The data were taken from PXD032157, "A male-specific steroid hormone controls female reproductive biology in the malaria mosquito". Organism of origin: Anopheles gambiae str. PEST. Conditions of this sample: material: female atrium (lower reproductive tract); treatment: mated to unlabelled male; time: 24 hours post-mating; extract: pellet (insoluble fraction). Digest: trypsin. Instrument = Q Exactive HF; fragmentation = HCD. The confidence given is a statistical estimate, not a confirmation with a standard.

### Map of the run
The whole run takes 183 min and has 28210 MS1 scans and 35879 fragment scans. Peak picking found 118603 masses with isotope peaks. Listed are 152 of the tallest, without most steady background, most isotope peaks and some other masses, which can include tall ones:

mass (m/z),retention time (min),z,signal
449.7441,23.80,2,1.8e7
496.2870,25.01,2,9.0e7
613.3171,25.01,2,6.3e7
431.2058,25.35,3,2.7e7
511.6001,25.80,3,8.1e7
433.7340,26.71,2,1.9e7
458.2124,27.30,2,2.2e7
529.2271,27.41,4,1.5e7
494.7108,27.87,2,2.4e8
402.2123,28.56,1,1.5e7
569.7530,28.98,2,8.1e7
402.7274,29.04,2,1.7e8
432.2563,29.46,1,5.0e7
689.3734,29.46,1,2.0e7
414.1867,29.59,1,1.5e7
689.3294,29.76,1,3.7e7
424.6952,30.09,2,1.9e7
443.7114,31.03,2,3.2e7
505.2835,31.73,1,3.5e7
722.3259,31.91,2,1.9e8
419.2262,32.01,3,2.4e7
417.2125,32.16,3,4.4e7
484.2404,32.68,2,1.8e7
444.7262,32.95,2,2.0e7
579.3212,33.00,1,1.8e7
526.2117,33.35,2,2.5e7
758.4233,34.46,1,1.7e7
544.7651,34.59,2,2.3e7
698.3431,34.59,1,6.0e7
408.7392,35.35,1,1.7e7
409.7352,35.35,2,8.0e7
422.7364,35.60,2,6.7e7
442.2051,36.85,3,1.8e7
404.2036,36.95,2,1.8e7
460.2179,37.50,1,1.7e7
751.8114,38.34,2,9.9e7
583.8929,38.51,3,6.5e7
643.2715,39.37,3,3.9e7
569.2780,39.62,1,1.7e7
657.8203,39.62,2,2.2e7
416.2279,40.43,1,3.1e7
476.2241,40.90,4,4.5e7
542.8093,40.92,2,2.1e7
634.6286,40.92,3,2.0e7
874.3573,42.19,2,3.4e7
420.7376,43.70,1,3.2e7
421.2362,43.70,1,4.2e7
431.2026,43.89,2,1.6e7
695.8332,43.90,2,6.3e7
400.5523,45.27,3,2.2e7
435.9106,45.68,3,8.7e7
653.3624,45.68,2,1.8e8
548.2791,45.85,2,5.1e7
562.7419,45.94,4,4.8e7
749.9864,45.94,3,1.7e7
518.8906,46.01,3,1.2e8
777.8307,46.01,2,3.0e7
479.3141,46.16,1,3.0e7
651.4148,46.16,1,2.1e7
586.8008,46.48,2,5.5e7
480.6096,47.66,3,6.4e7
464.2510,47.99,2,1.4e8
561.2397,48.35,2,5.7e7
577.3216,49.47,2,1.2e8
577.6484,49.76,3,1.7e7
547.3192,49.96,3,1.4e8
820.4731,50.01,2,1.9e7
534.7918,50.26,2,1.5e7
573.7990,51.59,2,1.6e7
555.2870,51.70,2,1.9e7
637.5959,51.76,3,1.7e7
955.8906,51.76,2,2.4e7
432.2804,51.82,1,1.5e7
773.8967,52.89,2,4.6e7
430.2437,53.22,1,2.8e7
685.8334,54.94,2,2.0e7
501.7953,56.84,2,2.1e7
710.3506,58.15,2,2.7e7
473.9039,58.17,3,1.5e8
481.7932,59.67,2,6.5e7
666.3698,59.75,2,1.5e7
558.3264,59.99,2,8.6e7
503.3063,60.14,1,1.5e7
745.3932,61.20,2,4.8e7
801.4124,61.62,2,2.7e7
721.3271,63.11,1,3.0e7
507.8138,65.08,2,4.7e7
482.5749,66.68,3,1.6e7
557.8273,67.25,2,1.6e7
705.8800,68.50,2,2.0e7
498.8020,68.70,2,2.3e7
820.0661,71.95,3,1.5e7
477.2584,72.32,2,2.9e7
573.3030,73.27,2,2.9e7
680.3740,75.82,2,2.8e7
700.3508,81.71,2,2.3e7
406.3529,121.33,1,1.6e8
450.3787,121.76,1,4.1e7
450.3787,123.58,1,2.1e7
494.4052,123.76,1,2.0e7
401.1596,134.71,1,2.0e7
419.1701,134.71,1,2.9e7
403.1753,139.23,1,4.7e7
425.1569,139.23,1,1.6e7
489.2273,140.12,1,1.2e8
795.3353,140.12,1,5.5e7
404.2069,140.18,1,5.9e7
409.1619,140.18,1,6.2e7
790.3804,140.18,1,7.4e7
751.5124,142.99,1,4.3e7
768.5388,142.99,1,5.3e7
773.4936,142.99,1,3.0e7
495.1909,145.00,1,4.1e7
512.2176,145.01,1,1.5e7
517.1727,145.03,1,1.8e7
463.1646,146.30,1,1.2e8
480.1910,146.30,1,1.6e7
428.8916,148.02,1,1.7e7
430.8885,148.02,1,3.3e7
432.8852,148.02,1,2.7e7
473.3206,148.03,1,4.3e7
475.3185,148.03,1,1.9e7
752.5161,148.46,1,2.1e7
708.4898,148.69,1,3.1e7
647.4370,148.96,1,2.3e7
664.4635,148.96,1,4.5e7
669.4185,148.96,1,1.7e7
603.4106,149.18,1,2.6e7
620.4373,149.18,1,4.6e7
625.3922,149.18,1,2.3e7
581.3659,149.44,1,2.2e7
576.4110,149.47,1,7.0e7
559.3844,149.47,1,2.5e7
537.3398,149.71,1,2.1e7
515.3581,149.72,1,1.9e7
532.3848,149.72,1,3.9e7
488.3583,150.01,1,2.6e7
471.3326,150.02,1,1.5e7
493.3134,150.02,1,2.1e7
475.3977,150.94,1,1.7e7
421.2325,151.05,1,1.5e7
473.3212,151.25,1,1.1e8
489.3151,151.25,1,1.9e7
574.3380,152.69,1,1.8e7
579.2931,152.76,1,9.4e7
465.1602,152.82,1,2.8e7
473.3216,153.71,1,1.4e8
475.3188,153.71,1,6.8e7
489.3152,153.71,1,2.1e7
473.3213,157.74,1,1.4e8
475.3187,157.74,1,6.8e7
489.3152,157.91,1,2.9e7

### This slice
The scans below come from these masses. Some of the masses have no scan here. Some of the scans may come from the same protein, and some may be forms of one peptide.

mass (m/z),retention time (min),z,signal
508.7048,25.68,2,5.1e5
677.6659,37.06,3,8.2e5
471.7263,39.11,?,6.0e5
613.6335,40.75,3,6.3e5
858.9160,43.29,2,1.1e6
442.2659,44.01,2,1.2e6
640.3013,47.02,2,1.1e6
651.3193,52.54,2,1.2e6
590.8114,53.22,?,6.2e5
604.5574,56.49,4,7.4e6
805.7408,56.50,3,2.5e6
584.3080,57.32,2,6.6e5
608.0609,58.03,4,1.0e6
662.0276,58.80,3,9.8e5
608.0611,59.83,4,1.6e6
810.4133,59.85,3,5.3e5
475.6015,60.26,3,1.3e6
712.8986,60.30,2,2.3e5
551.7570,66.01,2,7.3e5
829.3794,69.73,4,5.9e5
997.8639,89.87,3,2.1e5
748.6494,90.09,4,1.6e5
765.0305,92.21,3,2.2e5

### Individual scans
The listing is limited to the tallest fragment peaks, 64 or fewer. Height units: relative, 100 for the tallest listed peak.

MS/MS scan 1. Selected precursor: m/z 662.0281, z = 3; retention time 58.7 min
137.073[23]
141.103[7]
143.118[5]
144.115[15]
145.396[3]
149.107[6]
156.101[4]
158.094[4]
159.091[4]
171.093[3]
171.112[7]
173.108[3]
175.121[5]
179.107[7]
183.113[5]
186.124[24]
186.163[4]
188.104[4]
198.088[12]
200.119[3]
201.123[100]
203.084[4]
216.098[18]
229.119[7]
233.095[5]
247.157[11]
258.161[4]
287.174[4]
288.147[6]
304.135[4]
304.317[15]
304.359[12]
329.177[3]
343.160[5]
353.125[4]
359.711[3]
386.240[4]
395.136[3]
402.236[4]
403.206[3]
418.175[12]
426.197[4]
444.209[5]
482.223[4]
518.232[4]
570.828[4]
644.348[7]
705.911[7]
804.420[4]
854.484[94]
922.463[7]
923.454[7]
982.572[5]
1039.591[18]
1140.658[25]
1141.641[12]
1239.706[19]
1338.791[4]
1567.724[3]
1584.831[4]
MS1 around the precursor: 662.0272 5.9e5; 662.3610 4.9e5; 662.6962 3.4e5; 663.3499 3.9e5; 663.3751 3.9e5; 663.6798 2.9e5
Fragment assignments: 175.121 y1; 644.348 y6; 854.484 y8; 982.572 y9; 1039.591 y10; 1140.658 y11; 570.828 y11(2+); 1239.706 y12; 1338.791 y13; 229.119 b2; 343.160 b3; 444.209 b4; 158.094 y1-NH3; 426.197 b4-H2O; 201.123 a2; 143.118 int(AV-CO); 171.112 int(AV); 186.124 int(GK); 188.104 int(NT-CO); 198.088 int(NT-H2O); 203.084 int(MA); 216.098 int(NT); 233.095 int(TM); 287.174 int(TGK); 304.135 int(TMA); 386.240 int(VTGK); 418.175 int(NTMA)
Top hit: DINTMAVVTGKPLNQGGIR (99%)
From: Glutamate dehydrogenase (1275909, Q7PPE1)

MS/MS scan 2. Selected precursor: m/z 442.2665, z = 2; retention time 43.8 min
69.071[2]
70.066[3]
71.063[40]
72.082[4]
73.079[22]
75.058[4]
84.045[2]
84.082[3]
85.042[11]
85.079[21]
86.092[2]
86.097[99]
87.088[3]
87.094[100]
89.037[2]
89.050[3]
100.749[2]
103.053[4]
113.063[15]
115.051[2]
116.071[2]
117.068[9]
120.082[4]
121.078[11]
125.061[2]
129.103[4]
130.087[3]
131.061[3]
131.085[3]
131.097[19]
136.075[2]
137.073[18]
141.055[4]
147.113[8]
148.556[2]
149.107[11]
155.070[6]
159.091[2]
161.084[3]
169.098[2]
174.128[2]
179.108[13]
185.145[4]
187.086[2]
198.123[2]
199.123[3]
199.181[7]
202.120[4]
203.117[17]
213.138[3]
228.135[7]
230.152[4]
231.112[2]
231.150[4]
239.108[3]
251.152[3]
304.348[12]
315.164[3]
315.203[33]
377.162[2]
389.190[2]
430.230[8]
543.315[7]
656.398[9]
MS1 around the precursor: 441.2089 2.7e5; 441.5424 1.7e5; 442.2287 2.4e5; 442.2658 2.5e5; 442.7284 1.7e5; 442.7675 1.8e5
Fragment assignments: 147.113 y1; 315.203 y3; 430.230 y4; 543.315 y5; 656.398 y6; 115.051 b2; 228.135 b3; 129.103 y1-H2O; 130.087 y1-NH3; 70.066 P immonium; 84.082 K-NH3 immonium; 86.097 L/I immonium
Top hit: GGIIIDPAK (99%)
From: Glutamate dehydrogenase (1275909, Q7PPE1)

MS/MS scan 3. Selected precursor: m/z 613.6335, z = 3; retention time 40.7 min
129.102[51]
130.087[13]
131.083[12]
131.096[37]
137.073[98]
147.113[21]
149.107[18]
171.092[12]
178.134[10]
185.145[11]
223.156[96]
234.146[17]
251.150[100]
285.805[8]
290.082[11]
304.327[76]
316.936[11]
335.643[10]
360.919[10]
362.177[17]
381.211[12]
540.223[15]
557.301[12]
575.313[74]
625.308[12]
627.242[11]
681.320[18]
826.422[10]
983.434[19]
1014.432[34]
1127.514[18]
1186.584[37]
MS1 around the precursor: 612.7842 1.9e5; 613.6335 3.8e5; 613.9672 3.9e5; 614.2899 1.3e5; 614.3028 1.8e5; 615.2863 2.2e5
Fragment assignments: 147.113 y1; 234.146 y2; 381.211 y3; 575.313 y5; 1186.584 y10; 251.150 b2; 540.223 b4; 681.320 b11(2+); 129.102 y1-H2O; 130.087 y1-NH3; 557.301 y5-H2O; 362.177 b3-H2O; 223.156 a2; 290.082 int(EC(cam))
Top hit: HLEC(cam)IPNERDPPFSK (99%)
From: Glutamate dehydrogenase (1275909, Q7PPE1)

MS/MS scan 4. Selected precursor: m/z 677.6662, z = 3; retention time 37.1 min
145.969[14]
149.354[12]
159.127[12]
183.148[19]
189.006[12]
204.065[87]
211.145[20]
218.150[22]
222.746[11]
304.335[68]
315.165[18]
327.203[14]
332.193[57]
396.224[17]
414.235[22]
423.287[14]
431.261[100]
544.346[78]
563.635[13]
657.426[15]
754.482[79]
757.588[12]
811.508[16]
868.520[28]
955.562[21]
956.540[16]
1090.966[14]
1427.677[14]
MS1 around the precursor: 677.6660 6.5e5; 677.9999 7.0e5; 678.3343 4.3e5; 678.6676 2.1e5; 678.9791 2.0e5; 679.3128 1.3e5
Fragment assignments: 218.150 y2; 332.193 y3; 431.261 y4; 544.346 y5; 657.426 y6; 754.482 y7; 811.508 y8; 868.520 y9; 955.562 y10; 315.165 b3; 414.235 b4; 396.224 b4-H2O; 183.148 int(PL-CO); 211.145 int(PL); 327.203 int(IVN)
Top hit: EGKVDSC(cam)QGDSGGPLIVNAK (99%)
From: trypsin (3291691, Q5TQD6)

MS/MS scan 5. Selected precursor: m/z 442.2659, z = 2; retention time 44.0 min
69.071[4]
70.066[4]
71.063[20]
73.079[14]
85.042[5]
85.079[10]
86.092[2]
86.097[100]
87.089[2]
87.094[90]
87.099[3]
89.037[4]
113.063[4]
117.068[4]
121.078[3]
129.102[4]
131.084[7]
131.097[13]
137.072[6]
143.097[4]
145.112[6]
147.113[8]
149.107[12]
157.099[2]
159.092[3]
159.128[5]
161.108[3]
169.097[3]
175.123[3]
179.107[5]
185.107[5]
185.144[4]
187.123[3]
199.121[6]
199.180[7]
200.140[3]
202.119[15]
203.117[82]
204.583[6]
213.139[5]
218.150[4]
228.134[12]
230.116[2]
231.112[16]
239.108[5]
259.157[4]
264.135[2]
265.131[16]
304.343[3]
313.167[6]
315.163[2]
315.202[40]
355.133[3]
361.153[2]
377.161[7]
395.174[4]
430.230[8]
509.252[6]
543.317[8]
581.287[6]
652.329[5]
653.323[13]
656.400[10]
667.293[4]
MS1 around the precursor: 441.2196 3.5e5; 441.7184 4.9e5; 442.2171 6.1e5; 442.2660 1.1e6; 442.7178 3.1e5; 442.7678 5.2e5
Same precursor as scan 2 and at about the same time. Recurring here: that scan's b3, y1, y3, y4, y5 and y6.
Fragment assignments: 147.113 y1; 218.150 y2; 315.202 y3; 430.230 y4; 543.317 y5; 656.400 y6; 228.134 b3; 129.102 y1-H2O; 200.140 a3; 70.066 P immonium; 86.097 L/I immonium; 87.099 L/I immonium isotope
Top hit: GGIIIDPAK (99%)
From: Glutamate dehydrogenase (1275909, Q7PPE1)

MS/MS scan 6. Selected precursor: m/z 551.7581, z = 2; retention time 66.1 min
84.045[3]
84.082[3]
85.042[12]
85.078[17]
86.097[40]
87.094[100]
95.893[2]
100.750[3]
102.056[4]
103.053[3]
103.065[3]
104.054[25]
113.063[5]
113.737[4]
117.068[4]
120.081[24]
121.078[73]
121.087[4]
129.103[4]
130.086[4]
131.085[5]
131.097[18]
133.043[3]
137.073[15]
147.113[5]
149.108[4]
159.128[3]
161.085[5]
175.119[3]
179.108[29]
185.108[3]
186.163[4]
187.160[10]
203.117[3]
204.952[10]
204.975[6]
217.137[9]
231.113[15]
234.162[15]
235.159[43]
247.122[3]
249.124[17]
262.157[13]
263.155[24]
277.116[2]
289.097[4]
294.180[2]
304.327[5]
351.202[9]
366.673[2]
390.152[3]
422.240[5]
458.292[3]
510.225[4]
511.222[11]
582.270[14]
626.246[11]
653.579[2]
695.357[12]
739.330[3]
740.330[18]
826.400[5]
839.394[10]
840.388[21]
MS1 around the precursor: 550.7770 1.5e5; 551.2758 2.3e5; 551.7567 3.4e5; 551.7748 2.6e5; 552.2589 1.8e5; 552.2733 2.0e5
Fragment assignments: 147.113 y1; 294.180 y2; 351.202 y3; 422.240 y4; 582.270 y5; 695.357 y6; 826.400 y7; 277.116 b2; 129.103 y1-H2O; 130.086 y1-NH3; 390.152 b3-H2O; 102.056 a1; 249.124 a2; 289.097 int(C(cam)AG); 84.045 E-H2O immonium; 84.082 K-NH3 immonium; 86.097 L/I immonium; 104.054 M immonium; 120.081 F immonium; 133.043 C(cam) immonium
Top hit: EFMLC(cam)AGFK (99%)
From: trypsin (3291691, Q5TQD6)

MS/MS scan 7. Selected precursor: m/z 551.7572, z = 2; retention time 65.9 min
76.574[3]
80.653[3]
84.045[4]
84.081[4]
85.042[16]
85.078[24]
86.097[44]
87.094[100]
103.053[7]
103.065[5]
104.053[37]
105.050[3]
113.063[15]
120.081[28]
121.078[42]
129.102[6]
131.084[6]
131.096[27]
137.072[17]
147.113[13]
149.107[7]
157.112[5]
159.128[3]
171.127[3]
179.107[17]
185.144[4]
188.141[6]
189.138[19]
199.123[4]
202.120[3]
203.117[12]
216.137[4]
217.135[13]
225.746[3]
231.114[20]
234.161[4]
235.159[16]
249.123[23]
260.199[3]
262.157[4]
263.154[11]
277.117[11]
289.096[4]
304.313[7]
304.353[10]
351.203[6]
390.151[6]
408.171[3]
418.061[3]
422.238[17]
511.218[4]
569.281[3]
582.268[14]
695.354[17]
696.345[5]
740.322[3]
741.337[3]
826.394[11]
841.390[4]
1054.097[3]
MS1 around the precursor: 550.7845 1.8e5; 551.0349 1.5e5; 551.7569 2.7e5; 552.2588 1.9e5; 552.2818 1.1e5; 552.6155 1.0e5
Same precursor as scan 6 and at about the same time. Recurring here: scan 6's b2, y1, y3, y4, y5, y6 and y7.
Fragment assignments: 147.113 y1; 351.203 y3; 422.238 y4; 582.268 y5; 695.354 y6; 826.394 y7; 277.117 b2; 129.102 y1-H2O; 390.151 b3-H2O; 249.123 a2; 289.096 int(C(cam)AG); 84.045 E-H2O immonium; 84.081 K-NH3 immonium; 86.097 L/I immonium; 104.053 M immonium; 120.081 F immonium
Top hit: EFMLC(cam)AGFK (99%)
From: trypsin (3291691, Q5TQD6)

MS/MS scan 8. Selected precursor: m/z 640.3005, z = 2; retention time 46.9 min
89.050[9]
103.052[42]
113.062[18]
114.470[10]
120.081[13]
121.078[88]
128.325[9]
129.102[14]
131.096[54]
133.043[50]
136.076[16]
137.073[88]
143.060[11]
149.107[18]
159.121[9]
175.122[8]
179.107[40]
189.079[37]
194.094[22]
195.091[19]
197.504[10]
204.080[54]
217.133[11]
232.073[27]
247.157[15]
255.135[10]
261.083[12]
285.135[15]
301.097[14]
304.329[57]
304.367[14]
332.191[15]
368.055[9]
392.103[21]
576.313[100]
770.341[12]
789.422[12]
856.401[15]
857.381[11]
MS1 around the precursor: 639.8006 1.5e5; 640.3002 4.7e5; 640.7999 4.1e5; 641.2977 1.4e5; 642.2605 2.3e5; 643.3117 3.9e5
Fragment assignments: 332.191 y4; 576.313 y6; 789.422 y8; 232.073 b2; 392.103 b3; 129.102 y1-H2O; 133.043 a1; 204.080 a2; 120.081 F immonium
Top hit: C(cam)AC(cam)VNVPFGGAK (90%)
From: Glutamate dehydrogenase (1275909, Q7PPE1)

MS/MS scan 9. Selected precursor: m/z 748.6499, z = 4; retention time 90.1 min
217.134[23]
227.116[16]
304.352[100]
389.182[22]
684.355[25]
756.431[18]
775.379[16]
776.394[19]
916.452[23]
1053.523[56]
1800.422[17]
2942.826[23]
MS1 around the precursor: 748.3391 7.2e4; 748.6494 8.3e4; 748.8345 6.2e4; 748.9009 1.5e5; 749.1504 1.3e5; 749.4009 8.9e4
Fragment assignments: 756.431 y8; 916.452 y9; 1053.523 y10; 776.394 y15(2+); 684.355 b6; 389.182 int(PYQ)
Top hit: VDIEQVPYQAAILTLGQVHC(cam)GGSIIGPR (60%)
From: trypsin (3291691, Q5TQD6), if the peptide is right

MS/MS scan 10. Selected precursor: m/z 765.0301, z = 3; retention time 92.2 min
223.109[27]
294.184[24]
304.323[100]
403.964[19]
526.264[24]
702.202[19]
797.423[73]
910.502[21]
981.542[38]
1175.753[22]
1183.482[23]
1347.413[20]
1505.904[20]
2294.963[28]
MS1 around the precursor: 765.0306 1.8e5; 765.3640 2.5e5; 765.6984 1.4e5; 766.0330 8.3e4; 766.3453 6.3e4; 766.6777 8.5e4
Fragment assignments: 294.184 y2; 526.264 y4; 797.423 y7; 910.502 y8; 981.542 y9; 1183.482 b10; 223.109 a2
Top hit: YSSDVC(cam)KDEVEALSALMTFK (90%)
From: Glutamate dehydrogenase (1275909, Q7PPE1)

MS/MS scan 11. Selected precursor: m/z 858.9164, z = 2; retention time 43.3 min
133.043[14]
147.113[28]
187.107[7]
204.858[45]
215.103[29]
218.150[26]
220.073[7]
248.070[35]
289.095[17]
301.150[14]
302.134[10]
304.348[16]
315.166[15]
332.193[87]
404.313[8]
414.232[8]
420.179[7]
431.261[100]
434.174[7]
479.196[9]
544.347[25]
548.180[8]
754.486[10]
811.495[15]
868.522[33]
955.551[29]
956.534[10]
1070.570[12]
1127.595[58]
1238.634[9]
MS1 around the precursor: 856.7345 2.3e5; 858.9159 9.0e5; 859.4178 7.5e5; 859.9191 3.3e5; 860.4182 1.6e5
Relative to scan 4, this peptide measures about 314.16 Da lighter. The peaks in common include that scan's y2, y3, y4, y5, y7, y8, y9 and y10.
Fragment assignments: 147.113 y1; 218.150 y2; 332.193 y3; 431.261 y4; 544.347 y5; 754.486 y7; 811.495 y8; 868.522 y9; 955.551 y10; 1070.570 y11; 1127.595 y12; 215.103 b2; 302.134 b3; 315.166 y3-NH3; 414.232 y4-NH3; 1238.634 y13-NH3; 187.107 a2; 220.073 int(SC(cam)-CO); 248.070 int(SC(cam)); 289.095 int(C(cam)Q); 133.043 C(cam) immonium
Top hit: VDSC(cam)QGDSGGPLIVNAK (99%)
From: trypsin (3291691, Q5TQD6)

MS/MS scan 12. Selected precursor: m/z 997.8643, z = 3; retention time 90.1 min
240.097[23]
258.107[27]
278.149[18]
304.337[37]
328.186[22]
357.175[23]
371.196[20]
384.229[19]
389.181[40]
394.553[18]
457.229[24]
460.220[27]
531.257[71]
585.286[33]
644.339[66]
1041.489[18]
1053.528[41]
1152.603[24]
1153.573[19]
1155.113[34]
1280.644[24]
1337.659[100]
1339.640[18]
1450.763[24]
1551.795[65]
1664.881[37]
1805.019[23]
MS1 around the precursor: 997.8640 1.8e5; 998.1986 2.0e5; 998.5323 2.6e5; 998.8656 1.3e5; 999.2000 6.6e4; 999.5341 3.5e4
Fragment assignments: 1053.528 y10; 1152.603 y11; 1280.644 y12; 1337.659 y13; 1450.763 y14; 1551.795 y15; 1664.881 y16; 328.186 b3; 457.229 b4; 585.286 b5; 240.097 int(EQ-H2O); 258.107 int(EQ); 357.175 int(EQV); 389.181 int(PYQ); 460.220 int(PYQA); 531.257 int(PYQAA); 644.339 int(PYQAAI)
Top hit: VDIEQVPYQAAILTLGQVHC(cam)GGSIIGPR (90%)
From: trypsin (3291691, Q5TQD6)

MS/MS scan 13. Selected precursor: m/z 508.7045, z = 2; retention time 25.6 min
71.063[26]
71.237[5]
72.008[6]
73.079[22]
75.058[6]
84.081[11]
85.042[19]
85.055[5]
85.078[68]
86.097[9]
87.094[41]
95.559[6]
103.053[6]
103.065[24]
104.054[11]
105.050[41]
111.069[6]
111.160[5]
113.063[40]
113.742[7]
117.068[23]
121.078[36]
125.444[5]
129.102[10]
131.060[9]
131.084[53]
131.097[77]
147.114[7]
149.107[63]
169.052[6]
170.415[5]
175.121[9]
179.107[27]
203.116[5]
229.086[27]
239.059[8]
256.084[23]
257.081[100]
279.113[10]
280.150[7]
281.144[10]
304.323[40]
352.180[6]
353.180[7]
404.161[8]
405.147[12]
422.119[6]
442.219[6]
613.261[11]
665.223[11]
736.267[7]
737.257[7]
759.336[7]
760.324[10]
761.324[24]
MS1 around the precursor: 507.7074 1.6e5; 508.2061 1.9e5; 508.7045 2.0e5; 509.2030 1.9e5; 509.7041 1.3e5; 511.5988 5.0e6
Fragment assignments: no assignments
Top hit: not identified

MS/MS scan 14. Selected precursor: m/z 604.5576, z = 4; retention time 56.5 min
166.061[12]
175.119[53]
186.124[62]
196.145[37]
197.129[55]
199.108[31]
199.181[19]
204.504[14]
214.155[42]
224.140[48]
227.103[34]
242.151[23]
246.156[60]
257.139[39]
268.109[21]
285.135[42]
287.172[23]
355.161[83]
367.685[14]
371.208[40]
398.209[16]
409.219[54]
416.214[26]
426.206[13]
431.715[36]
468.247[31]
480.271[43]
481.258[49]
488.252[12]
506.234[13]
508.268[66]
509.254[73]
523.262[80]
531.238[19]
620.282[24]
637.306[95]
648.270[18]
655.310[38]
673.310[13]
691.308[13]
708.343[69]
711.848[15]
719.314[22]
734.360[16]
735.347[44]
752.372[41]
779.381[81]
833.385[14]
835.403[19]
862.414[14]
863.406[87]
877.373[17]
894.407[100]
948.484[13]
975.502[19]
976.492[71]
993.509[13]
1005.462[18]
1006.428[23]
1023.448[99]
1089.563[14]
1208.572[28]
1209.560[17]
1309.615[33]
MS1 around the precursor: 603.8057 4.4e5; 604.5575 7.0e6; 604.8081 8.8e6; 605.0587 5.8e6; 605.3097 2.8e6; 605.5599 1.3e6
Fragment assignments: 175.119 y1; 246.156 y2; 409.219 y3; 523.262 y4; 637.306 y5; 708.343 y6; 779.381 y7; 894.407 y8; 1023.448 y9; 1208.572 y11; 1309.615 y12; 655.310 y12(2+); 711.848 y13(2+); 242.151 b2; 752.372 b6; 993.509 b8; 506.234 y4-NH3; 620.282 y5-NH3; 877.373 y8-NH3; 1006.428 y9-NH3; 224.140 b2-H2O; 371.208 b3-H2O; 508.268 b4-H2O; 509.254 b4-NH3; 734.360 b6-H2O; 735.347 b6-NH3; 367.685 b6-H2O(2+); 862.414 b7-H2O; 863.406 b7-NH3; 431.715 b7-H2O(2+); 975.502 b8-H2O; 976.492 b8-NH3; 488.252 b8-H2O(2+); 1089.563 b9-NH3; 214.155 a2; 186.124 int(GK); 199.108 int(PE-CO); 227.103 int(PE); 257.139 int(FH-CO); 285.135 int(FH); 287.172 int(TGK); 355.161 int(PEQ); 416.214 int(TGKE); 468.247 int(PEQL)
Top hit: QLFHPEQLITGKEDAANNYAR (99%)
From: Tubulin alpha chain (AgaP_AGAP010971, Q7PSI5)

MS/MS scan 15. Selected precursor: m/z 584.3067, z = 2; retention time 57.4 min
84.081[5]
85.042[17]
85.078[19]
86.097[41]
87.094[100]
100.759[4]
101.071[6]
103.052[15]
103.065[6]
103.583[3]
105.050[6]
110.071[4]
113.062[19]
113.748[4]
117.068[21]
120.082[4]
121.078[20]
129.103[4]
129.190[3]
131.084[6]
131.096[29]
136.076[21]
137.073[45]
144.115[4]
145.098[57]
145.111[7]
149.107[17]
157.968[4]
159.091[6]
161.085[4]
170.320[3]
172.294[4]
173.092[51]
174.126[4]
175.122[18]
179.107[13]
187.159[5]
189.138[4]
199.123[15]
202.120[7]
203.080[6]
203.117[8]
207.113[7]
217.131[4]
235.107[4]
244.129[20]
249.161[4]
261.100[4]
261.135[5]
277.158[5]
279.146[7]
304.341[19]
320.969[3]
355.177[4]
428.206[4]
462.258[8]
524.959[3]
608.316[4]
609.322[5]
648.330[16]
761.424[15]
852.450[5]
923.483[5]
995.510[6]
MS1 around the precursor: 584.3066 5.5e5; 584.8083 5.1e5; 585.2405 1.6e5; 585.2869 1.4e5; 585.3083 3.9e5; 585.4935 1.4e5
Fragment assignments: 462.258 y4; 648.330 y5; 761.424 y6; 995.510 y8; 173.092 b2; 244.129 b3; 129.103 y1-H2O; 145.098 a2; 84.081 K-NH3 immonium; 86.097 L/I immonium; 136.076 Y immonium; 159.091 W immonium
Top hit: TAAYIWSVEK (98%)
From: Glutamate dehydrogenase (1275909, Q7PPE1)

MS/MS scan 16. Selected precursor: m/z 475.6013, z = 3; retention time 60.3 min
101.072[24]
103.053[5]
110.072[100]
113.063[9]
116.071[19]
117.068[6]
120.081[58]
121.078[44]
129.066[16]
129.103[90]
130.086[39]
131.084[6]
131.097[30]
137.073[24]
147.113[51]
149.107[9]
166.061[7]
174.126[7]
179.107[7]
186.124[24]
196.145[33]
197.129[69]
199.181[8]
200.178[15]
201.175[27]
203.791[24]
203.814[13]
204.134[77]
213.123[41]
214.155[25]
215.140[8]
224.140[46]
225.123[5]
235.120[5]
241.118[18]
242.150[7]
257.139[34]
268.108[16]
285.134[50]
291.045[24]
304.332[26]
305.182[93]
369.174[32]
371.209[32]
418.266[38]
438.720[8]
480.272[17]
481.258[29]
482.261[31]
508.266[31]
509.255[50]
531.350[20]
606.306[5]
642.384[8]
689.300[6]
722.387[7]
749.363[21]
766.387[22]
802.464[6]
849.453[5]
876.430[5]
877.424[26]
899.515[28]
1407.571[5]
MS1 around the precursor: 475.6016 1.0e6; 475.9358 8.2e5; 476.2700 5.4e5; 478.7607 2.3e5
Fragment assignments: 147.113 y1; 204.134 y2; 305.182 y3; 418.266 y4; 531.350 y5; 802.464 y7; 899.515 y8; 242.150 b2; 766.387 b6; 129.103 y1-H2O; 130.086 y1-NH3; 186.124 y2-H2O; 642.384 y6-NH3; 224.140 b2-H2O; 225.123 b2-NH3; 371.209 b3-H2O; 508.266 b4-H2O; 509.255 b4-NH3; 606.306 b5-NH3; 749.363 b6-NH3; 876.430 b7-H2O; 877.424 b7-NH3; 438.720 b7-H2O(2+); 101.072 a1; 214.155 a2; 197.129 int(IT-H2O); 213.123 int(PE(me)-CO); 215.140 int(IT); 235.120 int(HP); 241.118 int(PE(me)); 257.139 int(FH-CO); 285.134 int(FH); 369.174 int(PE(me)Q); 482.261 int(PE(me)QL); 110.072 H immonium; 120.081 F immonium
Top hit: QLFHPE(me)QLITGK (90%)
From: Tubulin alpha chain (AgaP_AGAP010971, Q7PSI5)

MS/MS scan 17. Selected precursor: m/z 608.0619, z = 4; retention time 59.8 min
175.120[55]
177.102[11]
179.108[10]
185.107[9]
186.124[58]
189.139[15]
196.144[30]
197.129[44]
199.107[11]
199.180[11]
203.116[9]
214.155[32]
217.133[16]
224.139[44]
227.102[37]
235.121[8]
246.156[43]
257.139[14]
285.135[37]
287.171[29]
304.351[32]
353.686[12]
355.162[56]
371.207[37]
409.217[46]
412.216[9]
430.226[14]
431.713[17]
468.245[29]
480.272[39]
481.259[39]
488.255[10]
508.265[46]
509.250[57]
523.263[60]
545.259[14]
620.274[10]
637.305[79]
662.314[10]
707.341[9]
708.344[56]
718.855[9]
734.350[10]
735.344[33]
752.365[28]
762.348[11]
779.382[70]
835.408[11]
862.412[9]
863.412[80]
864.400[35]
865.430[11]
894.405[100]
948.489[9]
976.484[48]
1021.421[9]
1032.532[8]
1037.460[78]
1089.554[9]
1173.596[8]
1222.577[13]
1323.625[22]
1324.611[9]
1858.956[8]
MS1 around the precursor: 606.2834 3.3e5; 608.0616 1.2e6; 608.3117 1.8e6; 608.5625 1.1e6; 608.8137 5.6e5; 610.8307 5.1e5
Compared with scan 14, this peptide measures about 14.02 Da heavier. Recurring here: scan 14's y1, y2, y3, y4, y5, y6, y7 and y8. Moved by the same mass, divided by the ion's charge: that scan's y9 to 1037.460, y11 to 1222.577, y12 to 1323.625, y12(2+) to 662.314, y13(2+) to 718.855.
Fragment assignments: 175.120 y1; 246.156 y2; 409.217 y3; 523.263 y4; 637.305 y5; 708.344 y6; 779.382 y7; 894.405 y8; 1037.460 y9; 1222.577 y11; 1323.625 y12; 662.314 y12(2+); 718.855 y13(2+); 752.365 b6; 620.274 y5-NH3; 762.348 y7-NH3; 224.139 b2-H2O; 371.207 b3-H2O; 508.265 b4-H2O; 509.250 b4-NH3; 734.350 b6-H2O; 735.344 b6-NH3; 862.412 b7-H2O; 863.412 b7-NH3; 431.713 b7-H2O(2+); 976.484 b8-NH3; 488.255 b8-H2O(2+); 1089.554 b9-NH3; 214.155 a2; 186.124 int(GK); 199.107 int(PE-CO); 227.102 int(PE); 257.139 int(FH-CO); 285.135 int(FH); 287.171 int(TGK); 355.162 int(PEQ); 430.226 int(TGKE(me)); 468.245 int(PEQL)
Top hit: QLFHPEQLITGKE(me)DAANNYAR (90%)
From: Tubulin alpha chain (AgaP_AGAP010971, Q7PSI5)

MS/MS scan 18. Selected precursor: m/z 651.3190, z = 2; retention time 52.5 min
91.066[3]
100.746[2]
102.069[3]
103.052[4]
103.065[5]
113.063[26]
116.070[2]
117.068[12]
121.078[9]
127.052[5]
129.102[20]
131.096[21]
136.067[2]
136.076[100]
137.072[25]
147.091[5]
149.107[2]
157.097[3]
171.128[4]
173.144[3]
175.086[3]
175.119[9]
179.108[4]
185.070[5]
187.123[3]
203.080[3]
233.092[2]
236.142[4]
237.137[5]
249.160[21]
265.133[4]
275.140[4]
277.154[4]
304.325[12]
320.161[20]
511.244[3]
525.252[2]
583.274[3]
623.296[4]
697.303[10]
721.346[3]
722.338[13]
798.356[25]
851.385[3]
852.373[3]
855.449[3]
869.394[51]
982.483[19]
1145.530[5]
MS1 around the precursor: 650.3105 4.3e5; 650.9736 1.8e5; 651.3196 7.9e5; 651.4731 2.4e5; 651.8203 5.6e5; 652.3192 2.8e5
Fragment assignments: 175.119 y1; 583.274 y4; 697.303 y5; 798.356 y6; 869.394 y7; 982.483 y8; 1145.530 y9; 157.097 b2; 320.161 b3; 851.385 y7-H2O; 852.373 y7-NH3; 129.102 a2; 249.160 int(YI-CO); 277.154 int(YI); 136.076 Y immonium
Top hit: GVYIATNC(cam)FTR (99%)
From: Glutamate dehydrogenase (1275909, Q7PPE1)

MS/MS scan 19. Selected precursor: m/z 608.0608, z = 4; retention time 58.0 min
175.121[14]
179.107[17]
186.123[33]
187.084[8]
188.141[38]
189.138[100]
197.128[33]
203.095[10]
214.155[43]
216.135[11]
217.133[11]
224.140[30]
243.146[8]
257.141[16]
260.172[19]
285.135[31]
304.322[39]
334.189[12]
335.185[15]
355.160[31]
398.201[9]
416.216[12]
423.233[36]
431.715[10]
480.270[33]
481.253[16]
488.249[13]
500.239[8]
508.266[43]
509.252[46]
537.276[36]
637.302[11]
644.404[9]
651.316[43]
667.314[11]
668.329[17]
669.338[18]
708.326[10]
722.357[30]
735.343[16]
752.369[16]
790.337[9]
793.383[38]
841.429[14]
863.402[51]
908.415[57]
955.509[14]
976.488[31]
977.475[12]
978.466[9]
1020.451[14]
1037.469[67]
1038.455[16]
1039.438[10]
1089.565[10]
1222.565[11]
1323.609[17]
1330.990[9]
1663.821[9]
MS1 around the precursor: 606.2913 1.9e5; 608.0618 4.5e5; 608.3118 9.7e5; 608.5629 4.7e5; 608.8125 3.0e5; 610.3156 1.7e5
The same precursor as scan 17, but 2 min earlier. A modification may sit on another residue here, which would move the fragments between the two sites. Shared peaks include that scan's b6, y9, y11 and y12.
Fragment assignments: 189.138 y1; 260.172 y2; 423.233 y3; 537.276 y4; 651.316 y5; 722.357 y6; 793.383 y7; 908.415 y8; 1037.469 y9; 1222.565 y11; 1323.609 y12; 752.369 b6; 243.146 y2-NH3; 1020.451 y9-NH3; 224.140 b2-H2O; 508.266 b4-H2O; 509.252 b4-NH3; 735.343 b6-NH3; 863.402 b7-NH3; 431.715 b7-H2O(2+); 976.488 b8-NH3; 488.249 b8-H2O(2+); 1089.565 b9-NH3; 214.155 a2; 186.123 int(GK); 257.141 int(FH-CO); 285.135 int(FH); 355.160 int(PEQ)
Top hit: QLFHPEQLITGKEDAANNYAR(me) (90%)
From: Tubulin alpha chain (AgaP_AGAP010971, Q7PSI5)

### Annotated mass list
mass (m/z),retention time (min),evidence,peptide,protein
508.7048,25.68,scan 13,not assigned,-
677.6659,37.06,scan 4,EGKVDSC(cam)QGDSGGPLIVNAK,trypsin (Q5TQD6)
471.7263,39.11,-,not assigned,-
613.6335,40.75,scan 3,HLEC(cam)IPNERDPPFSK,Glutamate dehydrogenase (Q7PPE1)
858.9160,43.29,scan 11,VDSC(cam)QGDSGGPLIVNAK,trypsin (Q5TQD6)
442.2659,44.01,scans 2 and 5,GGIIIDPAK,Glutamate dehydrogenase (Q7PPE1)
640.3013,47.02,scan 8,C(cam)AC(cam)VNVPFGGAK,Glutamate dehydrogenase (Q7PPE1)
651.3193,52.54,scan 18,GVYIATNC(cam)FTR,Glutamate dehydrogenase (Q7PPE1)
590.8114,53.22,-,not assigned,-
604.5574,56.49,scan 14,QLFHPEQLITGKEDAANNYAR,Tubulin alpha chain (Q7PSI5)
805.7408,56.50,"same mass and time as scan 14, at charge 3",QLFHPEQLITGKEDAANNYAR,Tubulin alpha chain (Q7PSI5)
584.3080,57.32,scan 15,TAAYIWSVEK,Glutamate dehydrogenase (Q7PPE1)
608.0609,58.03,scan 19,QLFHPEQLITGKEDAANNYAR(me),Tubulin alpha chain (Q7PSI5)
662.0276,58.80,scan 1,DINTMAVVTGKPLNQGGIR,Glutamate dehydrogenase (Q7PPE1)
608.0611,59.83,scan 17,QLFHPEQLITGKE(me)DAANNYAR,Tubulin alpha chain (Q7PSI5)
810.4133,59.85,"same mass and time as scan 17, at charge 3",QLFHPEQLITGKE(me)DAANNYAR,Tubulin alpha chain (Q7PSI5)
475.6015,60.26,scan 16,QLFHPE(me)QLITGK,Tubulin alpha chain (Q7PSI5)
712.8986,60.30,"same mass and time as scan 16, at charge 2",QLFHPE(me)QLITGK,Tubulin alpha chain (Q7PSI5)
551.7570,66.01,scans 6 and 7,EFMLC(cam)AGFK,trypsin (Q5TQD6)
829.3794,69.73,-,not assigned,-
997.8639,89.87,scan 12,VDIEQVPYQAAILTLGQVHC(cam)GGSIIGPR,trypsin (Q5TQD6)
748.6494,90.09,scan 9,VDIEQVPYQAAILTLGQVHC(cam)GGSIIGPR (uncertain),"trypsin (Q5TQD6), if the peptide is right"
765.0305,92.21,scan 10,YSSDVC(cam)KDEVEALSALMTFK,Glutamate dehydrogenase (Q7PPE1)

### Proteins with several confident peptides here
- Scans 1, 2, 3, 5, 8, 10, 15 and 18: 7 peptides of Glutamate dehydrogenase (1275909, Q7PPE1). These scans cover residues 21-35, 121-161, 217-235, 244-254 and 501-510 of its 522 residues.
- Scans 4, 6, 7, 11 and 12: 4 peptides of trypsin (3291691, Q5TQD6). These scans cover residues 45-72 and 196-224 of its 272 residues. Scan 9 may belong here too.
- Scans 14, 16, 17 and 19: 2 peptides of Tubulin alpha chain (AgaP_AGAP010971, Q7PSI5). These scans cover residues 93-113 of its 458 residues.